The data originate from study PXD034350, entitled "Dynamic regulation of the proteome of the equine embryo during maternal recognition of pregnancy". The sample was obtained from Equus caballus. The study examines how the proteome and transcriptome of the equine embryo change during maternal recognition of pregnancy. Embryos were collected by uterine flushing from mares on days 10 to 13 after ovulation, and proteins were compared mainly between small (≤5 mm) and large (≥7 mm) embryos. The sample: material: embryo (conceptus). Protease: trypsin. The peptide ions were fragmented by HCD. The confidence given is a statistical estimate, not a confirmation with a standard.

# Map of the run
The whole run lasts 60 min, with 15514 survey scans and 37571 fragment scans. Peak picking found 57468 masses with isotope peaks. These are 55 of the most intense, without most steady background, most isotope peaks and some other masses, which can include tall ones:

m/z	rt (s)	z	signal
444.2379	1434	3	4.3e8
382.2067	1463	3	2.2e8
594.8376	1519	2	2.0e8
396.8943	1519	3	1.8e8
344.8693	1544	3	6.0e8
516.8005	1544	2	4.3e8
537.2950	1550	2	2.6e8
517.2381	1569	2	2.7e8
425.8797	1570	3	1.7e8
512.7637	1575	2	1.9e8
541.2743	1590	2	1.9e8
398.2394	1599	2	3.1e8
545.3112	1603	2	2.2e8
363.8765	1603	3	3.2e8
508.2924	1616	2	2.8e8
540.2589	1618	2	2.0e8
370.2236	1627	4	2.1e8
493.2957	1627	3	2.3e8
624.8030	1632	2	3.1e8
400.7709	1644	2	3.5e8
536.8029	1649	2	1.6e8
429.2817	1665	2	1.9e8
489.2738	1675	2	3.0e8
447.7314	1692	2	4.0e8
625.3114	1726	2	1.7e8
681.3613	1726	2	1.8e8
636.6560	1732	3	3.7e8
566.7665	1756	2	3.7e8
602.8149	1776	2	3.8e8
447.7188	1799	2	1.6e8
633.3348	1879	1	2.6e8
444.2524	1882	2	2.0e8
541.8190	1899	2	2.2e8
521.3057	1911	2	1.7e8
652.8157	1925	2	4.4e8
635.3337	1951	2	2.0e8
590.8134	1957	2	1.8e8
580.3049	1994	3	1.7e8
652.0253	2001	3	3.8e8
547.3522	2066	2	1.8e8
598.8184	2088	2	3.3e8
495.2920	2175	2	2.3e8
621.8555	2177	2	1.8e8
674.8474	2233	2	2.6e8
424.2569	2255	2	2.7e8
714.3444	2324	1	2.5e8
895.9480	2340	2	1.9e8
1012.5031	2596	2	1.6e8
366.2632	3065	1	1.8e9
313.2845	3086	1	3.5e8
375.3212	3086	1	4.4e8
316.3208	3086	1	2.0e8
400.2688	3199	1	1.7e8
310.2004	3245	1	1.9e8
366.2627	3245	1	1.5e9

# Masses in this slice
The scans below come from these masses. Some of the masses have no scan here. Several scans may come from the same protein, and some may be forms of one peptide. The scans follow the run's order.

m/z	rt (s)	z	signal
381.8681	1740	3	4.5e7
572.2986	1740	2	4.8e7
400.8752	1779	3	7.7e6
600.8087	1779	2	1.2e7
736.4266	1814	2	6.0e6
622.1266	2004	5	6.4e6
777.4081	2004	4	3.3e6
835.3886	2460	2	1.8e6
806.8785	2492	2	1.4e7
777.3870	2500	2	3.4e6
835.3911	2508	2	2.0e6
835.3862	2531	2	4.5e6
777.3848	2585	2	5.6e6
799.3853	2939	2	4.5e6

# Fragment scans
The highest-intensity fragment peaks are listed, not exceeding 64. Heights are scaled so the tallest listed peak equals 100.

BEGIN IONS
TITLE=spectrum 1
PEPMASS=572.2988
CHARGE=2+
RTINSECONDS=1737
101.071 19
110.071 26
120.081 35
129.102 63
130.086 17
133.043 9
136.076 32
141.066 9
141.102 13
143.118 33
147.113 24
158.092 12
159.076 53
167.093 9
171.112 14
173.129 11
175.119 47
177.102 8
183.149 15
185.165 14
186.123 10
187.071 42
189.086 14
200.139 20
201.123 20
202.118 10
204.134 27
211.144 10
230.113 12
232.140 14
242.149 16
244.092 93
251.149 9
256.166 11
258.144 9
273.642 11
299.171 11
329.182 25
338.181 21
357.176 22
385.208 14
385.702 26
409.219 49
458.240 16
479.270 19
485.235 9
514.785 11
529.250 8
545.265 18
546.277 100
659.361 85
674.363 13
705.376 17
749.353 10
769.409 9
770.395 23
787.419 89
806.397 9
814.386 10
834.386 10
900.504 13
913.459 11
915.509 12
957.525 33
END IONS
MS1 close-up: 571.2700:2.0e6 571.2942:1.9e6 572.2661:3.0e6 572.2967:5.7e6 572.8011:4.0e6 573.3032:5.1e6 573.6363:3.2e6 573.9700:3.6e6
Rank 1: DAGLQLHAYR (confidence 99%)
Fragment assignments: y4 = 546.277, b3 = 244.092, y6 = 787.419, y5 = 659.361, a2 = 159.076, y3 = 409.219, y1 = 175.119, b2 = 187.071, y8 = 957.525, int GL-CO = 143.118, Y immonium = 136.076, H immonium = 110.071, y6-NH3++ = 385.702, a4 = 329.182, y6-NH3 = 770.395, b4 = 357.176, y2 = 338.181, Q immonium = 101.071, y8++ = 479.270, int LQ = 242.149, int GL = 171.112, y7 = 900.504, y1-NH3 = 158.092, int GLQ = 299.171, y9++ = 514.785, int LH = 251.149, b5 = 485.235, y4-NH3 = 529.250

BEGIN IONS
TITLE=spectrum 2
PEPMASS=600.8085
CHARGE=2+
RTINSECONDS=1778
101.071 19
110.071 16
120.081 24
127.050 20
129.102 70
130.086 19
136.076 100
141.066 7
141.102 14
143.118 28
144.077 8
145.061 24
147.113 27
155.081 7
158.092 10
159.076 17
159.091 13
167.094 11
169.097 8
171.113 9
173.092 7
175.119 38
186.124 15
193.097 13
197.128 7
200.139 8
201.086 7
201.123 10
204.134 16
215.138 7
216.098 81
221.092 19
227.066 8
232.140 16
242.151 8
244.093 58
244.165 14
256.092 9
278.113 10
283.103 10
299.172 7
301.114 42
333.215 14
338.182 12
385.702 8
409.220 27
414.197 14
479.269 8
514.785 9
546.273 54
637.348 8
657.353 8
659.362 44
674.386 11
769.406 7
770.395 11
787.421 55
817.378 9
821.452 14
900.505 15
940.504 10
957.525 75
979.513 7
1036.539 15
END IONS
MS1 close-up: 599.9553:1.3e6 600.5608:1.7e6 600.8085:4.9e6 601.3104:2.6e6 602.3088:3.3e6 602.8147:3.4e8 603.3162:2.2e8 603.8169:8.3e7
Against scan 1, the neutral mass is about 57.02 Da heavier. Recurring here: that scan's y3, y4, y5, y6, y7, y8, y8++ and y9++. Shifted by that mass: that scan's b2 to 244.093, b3 to 301.114, b4 to 414.197.
Rank 1: (+57.02)-DAGLQLHAYR (confidence 60%) or D(+57.02)AGLQLHAYR (confidence 30%)
Same sequence; the site is what is uncertain.
Fragment assignments (best match): Y immonium = 136.076, a2 = 216.098, y8 = 957.525, b2 = 244.093, y6 = 787.421, y4 = 546.273, y5 = 659.362, b3 = 301.114, y1 = 175.119, int GL-CO = 143.118, y3 = 409.220, a1 = 145.061, Q immonium = 101.071, H immonium = 110.071, y7 = 900.505, b4 = 414.197, y2 = 338.182, y6-NH3 = 770.395, y1-NH3 = 158.092, b3-H2O = 283.103, y8-NH3 = 940.504, y9++ = 514.785, int GL = 171.113, y8++ = 479.269, int LQ = 242.151, y6-NH3++ = 385.702, int GLQ = 299.172

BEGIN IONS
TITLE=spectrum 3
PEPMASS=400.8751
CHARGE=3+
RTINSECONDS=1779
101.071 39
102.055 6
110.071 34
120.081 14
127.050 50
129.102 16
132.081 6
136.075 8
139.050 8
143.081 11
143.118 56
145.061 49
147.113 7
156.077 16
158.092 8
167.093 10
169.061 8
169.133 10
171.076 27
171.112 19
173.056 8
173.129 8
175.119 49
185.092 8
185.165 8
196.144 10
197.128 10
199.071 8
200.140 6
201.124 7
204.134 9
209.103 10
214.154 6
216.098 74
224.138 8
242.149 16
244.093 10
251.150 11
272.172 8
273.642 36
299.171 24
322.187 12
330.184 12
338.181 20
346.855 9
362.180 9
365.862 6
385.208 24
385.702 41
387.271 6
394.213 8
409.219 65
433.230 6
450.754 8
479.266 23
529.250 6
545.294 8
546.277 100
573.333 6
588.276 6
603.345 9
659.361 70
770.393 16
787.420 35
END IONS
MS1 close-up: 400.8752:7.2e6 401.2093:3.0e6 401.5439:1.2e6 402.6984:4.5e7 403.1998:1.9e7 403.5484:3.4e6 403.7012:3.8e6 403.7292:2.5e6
Against scan 1, the neutral mass is about 57.02 Da heavier. Recurring here: that scan's y1, y2, y3, y4, y5, y6 and y8++. Moved by the same mass: scan 1's b2 to 244.093.
Rank 1: (+57.02)-DAGLQLHAYR (confidence 55%) or D(+57.02)AGLQLHAYR (confidence 35%)
Same sequence; the site is what is uncertain.
Fragment assignments (best match): y4 = 546.277, a2 = 216.098, y5 = 659.361, y3 = 409.219, int GL-CO = 143.118, y1 = 175.119, a1 = 145.061, y6-NH3++ = 385.702, Q immonium = 101.071, y4++ = 273.642, y6 = 787.420, H immonium = 110.071, int GLQ = 299.171, y8++ = 479.266, y2 = 338.181, int GL = 171.112, int LQ = 242.149, y6-NH3 = 770.393, int LHA = 322.187, y5++ = 330.184, int LH = 251.150, int HA = 209.103, b2 = 244.093, y7++ = 450.754, Y immonium = 136.075, y6++ = 394.213, y1-NH3 = 158.092, b1 = 173.056, y4-NH3 = 529.250, int LQ-CO = 214.154

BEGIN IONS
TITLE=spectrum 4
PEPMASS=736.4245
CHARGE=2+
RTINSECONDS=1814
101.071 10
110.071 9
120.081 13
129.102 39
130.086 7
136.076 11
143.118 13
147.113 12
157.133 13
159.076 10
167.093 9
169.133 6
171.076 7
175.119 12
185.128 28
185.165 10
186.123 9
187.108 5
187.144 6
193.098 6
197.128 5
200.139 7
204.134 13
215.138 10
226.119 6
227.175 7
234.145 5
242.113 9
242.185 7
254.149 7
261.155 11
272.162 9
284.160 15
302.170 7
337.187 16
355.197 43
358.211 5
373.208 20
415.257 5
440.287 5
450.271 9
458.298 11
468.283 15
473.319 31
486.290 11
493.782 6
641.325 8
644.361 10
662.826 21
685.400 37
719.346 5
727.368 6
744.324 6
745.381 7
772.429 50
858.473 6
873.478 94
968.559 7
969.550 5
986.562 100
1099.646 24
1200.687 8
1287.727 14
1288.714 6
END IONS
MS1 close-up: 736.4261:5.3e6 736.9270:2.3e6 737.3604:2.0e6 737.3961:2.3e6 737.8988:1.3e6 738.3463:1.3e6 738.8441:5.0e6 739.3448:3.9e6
Rank 1: no peptide assigned

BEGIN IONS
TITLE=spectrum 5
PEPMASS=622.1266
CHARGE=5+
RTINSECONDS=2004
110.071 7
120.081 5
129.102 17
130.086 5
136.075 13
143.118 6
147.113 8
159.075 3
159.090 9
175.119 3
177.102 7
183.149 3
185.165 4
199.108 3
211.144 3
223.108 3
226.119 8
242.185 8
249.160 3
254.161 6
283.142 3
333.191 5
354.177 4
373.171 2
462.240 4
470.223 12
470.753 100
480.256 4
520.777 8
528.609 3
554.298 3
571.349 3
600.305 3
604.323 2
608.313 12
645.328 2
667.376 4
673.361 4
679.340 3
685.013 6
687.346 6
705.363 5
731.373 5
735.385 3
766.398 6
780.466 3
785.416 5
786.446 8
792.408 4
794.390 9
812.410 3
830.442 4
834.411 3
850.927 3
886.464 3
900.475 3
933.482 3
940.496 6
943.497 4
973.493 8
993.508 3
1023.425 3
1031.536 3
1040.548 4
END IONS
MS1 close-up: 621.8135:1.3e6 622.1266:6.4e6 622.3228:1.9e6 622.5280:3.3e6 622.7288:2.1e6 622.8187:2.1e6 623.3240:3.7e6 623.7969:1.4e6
Rank 1: IPQQSIILLHAC(+57.02)AHNPTGVDPRPEQWK isolated at M+1 (confidence 85%)
Fragment assignments: y7++ = 470.753, y1-H2O = 129.102, int PRPEQ = 608.313, int PTGVD = 470.223, int PRPEQW = 794.390, W immonium = 159.090, int PQ = 226.119, y1 = 147.113, H immonium = 110.071, y5 = 687.346, y7 = 940.496, int PR = 254.161, y2 = 333.191, y12++ = 705.363, y1-NH3 = 130.086, b6 = 667.376, y7-NH3++ = 462.240, int PQQ = 354.177, int PRPE = 480.256, a2 = 183.149, b7 = 780.466, b2 = 211.144, b5 = 554.298, int PT = 199.108, int TG = 159.075, int TGVD = 373.171

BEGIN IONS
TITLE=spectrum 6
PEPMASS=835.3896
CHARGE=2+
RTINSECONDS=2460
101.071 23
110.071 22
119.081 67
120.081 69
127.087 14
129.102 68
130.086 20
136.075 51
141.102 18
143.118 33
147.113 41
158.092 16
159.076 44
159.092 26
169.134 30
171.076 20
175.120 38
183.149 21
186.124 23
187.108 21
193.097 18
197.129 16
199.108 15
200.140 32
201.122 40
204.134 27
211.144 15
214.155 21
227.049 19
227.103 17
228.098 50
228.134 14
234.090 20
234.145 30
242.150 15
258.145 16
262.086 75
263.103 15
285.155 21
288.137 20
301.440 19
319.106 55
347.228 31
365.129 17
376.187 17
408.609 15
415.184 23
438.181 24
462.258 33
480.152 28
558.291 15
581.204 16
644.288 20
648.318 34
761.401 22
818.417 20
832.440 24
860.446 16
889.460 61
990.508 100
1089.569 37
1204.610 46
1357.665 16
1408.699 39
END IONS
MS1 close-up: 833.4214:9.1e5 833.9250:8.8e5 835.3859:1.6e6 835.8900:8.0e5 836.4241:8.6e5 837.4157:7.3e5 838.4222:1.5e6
Rank 1: TC(+57.02)GFDVTGALE(+57.02)DISK (confidence 85%)
Fragment assignments: y9 = 990.508, b2 = 262.086, F immonium = 120.081, y1-H2O = 129.102, y8 = 889.460, b3 = 319.106, y11 = 1204.610, y1 = 147.113, y13 = 1408.699, y10 = 1089.569, y5 = 648.318, y4 = 462.258, y3 = 347.228, y2 = 234.145, int C(+57.02)GFD = 480.152, y7 = 832.440, int LE(+57.02)D = 415.184, y6 = 761.401, y1-NH3 = 130.086, a2 = 234.090, int C(+57.02)GF = 365.129, b5 = 581.204, int VTG = 258.145, int GAL = 242.150

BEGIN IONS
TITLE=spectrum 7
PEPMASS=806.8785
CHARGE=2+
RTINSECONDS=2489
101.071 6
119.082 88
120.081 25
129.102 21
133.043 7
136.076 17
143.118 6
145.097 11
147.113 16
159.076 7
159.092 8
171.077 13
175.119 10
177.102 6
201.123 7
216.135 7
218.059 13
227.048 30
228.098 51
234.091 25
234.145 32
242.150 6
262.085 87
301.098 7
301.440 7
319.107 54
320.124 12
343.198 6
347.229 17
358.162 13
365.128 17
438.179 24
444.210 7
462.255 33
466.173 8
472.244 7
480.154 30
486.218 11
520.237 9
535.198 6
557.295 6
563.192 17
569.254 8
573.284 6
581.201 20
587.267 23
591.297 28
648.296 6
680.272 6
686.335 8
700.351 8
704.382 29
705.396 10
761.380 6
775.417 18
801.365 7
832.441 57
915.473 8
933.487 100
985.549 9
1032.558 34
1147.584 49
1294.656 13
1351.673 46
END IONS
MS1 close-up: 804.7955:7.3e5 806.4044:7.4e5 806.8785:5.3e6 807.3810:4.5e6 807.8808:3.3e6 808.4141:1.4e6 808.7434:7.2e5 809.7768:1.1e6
Compared with scan 6, the neutral mass is about 57.02 Da lighter. Shared peaks include that scan's b2, b3, b5, y1, y2, y3 and y4. Shifted by that mass: that scan's y5 to 591.297, y6 to 704.382, y7 to 775.417, y8 to 832.441, y9 to 933.487.
Rank 1: TC(+57.02)GFDVTGALEDISK (confidence 99%)
Fragment assignments: y9 = 933.487, b2 = 262.085, y8 = 832.441, b3 = 319.107, y11 = 1147.584, y13 = 1351.673, y10 = 1032.558, y4 = 462.255, y2 = 234.145, int C(+57.02)GFD = 480.154, y6 = 704.382, y5 = 591.297, a2 = 234.091, F immonium = 120.081, a4 = 438.179, y1-H2O = 129.102, b5 = 581.201, y7 = 775.417, int C(+57.02)GF = 365.128, b5-H2O = 563.192, y3 = 347.229, y1 = 147.113, int C(+57.02)G = 218.059, y12 = 1294.656, int LED = 358.162, int GFD = 320.124, b4 = 466.173, y9-H2O = 915.473, int VT = 201.123, b3-H2O = 301.098, int TG = 159.076, C(cam) immonium = 133.043, y2-H2O = 216.135, int GAL = 242.150, y5-H2O = 573.284, b6 = 680.272, int TGAL = 343.198

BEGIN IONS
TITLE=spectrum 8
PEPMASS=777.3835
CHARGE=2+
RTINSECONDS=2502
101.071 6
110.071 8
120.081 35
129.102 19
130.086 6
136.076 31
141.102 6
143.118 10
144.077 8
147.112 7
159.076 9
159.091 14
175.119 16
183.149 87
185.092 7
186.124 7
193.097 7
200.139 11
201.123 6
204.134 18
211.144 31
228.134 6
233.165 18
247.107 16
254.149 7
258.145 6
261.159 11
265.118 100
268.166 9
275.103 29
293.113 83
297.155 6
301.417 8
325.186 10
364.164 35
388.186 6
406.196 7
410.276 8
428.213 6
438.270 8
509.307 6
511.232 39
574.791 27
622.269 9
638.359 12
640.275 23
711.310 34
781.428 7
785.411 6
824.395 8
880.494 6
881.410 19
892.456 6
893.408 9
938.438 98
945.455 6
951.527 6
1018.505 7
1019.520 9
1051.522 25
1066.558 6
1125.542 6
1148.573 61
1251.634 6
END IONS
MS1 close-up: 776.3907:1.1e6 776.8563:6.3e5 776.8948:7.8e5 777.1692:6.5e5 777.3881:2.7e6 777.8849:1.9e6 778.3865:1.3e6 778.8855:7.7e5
Rank 1: no reliable match

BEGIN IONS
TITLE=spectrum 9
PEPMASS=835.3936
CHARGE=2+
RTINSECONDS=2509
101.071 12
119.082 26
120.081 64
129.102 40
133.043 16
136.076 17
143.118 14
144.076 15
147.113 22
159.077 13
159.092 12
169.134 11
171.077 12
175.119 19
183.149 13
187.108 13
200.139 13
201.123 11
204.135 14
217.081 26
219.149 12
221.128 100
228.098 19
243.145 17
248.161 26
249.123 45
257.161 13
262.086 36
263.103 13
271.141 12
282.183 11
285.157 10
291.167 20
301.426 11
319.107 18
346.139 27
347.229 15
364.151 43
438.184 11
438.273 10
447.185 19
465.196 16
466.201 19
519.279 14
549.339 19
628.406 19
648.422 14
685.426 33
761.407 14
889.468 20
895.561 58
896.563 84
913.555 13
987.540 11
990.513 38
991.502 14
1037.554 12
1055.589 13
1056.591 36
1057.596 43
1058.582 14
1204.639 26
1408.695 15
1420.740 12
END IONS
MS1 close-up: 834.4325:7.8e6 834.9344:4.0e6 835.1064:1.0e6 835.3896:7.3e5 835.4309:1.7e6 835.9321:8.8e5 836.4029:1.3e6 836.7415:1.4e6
Same precursor as scan 6. A modification may sit on another residue here, which would move the fragments between the two sites. Recurring here: scan 6's b2, b3, y1, y3, y6, y8, y9 and y13.
Rank 1: TC(+57.02)GFDVTGALED(+57.02)ISK (confidence 70%)
Fragment assignments: F immonium = 120.081, y1-H2O = 129.102, y9 = 990.513, b2 = 262.086, y1 = 147.113, y8 = 889.468, b3 = 319.107, C(cam) immonium = 133.043, y13 = 1408.695, y3 = 347.229, y4 = 519.279, y6 = 761.407

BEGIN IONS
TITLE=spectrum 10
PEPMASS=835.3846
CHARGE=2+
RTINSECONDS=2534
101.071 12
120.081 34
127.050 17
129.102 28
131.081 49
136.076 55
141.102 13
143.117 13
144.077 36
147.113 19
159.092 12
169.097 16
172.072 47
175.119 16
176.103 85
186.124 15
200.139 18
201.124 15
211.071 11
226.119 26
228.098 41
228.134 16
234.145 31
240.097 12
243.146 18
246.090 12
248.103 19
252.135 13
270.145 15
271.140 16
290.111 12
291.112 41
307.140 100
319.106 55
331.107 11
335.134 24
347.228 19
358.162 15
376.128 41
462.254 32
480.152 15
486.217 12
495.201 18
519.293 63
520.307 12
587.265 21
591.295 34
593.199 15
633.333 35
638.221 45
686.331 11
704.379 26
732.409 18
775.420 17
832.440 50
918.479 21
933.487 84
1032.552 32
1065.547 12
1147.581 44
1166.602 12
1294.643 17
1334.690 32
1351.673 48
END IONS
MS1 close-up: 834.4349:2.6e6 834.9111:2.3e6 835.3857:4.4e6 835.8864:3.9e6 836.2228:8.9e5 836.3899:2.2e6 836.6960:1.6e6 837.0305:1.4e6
Same precursor as scan 6. A modification may sit on another residue here, which would move the fragments between the two sites. Shared peaks include that scan's y1, y2, y3 and y4.
Rank 1: (+57.02)-TC(+57.02)GFDVTGALEDISK (confidence 85%)
Fragment assignments: y9 = 933.487, b2 = 319.106, y8 = 832.440, a1 = 131.081, y13 = 1351.673, b5 = 638.221, y11 = 1147.581, a2 = 291.112, b3 = 376.128, F immonium = 120.081, y5 = 591.295, y10 = 1032.552, y4 = 462.254, y2 = 234.145, y1-H2O = 129.102, y6 = 704.379, y1 = 147.113, y3 = 347.228, y7 = 775.420, y12 = 1294.643, int LED = 358.162, int C(+57.02)GFD = 480.152, int VT = 201.124

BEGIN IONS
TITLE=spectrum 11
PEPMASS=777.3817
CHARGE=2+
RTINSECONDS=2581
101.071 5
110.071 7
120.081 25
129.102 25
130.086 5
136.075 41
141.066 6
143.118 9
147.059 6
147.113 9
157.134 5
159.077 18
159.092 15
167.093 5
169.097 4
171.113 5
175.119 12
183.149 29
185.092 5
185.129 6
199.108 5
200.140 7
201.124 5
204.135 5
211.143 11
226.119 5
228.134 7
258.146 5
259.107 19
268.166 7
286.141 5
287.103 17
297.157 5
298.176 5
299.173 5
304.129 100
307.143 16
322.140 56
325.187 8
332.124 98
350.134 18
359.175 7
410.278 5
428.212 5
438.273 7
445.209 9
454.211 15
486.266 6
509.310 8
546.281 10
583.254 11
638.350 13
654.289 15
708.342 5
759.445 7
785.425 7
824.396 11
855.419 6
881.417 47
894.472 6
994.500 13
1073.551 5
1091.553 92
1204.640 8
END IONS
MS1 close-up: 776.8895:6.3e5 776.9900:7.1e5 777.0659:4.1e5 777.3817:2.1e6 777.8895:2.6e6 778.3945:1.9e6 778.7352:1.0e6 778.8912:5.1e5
Rank 1: E(+57.02)YLPIGGLAEFC(+57.02)K (confidence 60%) or (+57.02)-EYLPIGGLAEFC(+57.02)K (confidence 10%)
Same sequence; the site is what is uncertain.
Fragment assignments (best match): b2-H2O = 332.124, y10 = 1091.553, a2 = 322.140, y8 = 881.417, Y immonium = 136.075, int LP-CO = 183.149, F immonium = 120.081, y1-H2O = 129.102, a1 = 159.077, b2 = 350.134, y2 = 307.143, y5 = 654.289, y3 = 454.211, y9 = 994.500, int LP = 211.143, y4 = 583.254, y7 = 824.396, y10++ = 546.281, b3-H2O = 445.209, int IG-CO = 143.118, y1 = 147.113, y11 = 1204.640, int PIGG = 325.187, int PIGGLA = 509.310, int PIG = 268.166, int IGG = 228.134, int PIGGL = 438.273, int LA = 185.129, y1-NH3 = 130.086, int IG = 171.113, int GGLA = 299.173, y10-H2O = 1073.551, int LA-CO = 157.134

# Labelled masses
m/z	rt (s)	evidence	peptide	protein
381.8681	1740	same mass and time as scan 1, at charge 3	DAGLQLHAYR	GOT2
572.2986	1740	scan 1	DAGLQLHAYR	GOT2
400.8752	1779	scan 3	(+57.02)-DAGLQLHAYR (site uncertain)	GOT2
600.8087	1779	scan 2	(+57.02)-DAGLQLHAYR (site uncertain)	GOT2
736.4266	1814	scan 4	unlabelled	-
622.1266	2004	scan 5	IPQQSIILLHAC(+57.02)AHNPTGVDPRPEQWK isolated at M+1	GOT2
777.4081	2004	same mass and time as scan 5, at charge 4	IPQQSIILLHAC(+57.02)AHNPTGVDPRPEQWK isolated at M+1	GOT2
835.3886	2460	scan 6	TC(+57.02)GFDVTGALE(+57.02)DISK	GOT2
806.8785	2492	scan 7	TC(+57.02)GFDVTGALEDISK	GOT2
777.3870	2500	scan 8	unlabelled	-
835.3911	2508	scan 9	TC(+57.02)GFDVTGALED(+57.02)ISK (uncertain)	GOT2, if the peptide is right
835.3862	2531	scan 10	(+57.02)-TC(+57.02)GFDVTGALEDISK	GOT2
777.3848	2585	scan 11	E(+57.02)YLPIGGLAEFC(+57.02)K (uncertain)	GOT2, if the peptide is right
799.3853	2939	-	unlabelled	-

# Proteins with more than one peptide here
- Scans 1, 2, 3, 5, 6, 7 and 10: 3 peptides of Aspartate aminotransferase, mitochondrial (GOT2, P08907). These scans cover residues 142-151 and 157-198 of its 401 residues. Scans 9 and 11 may belong here too.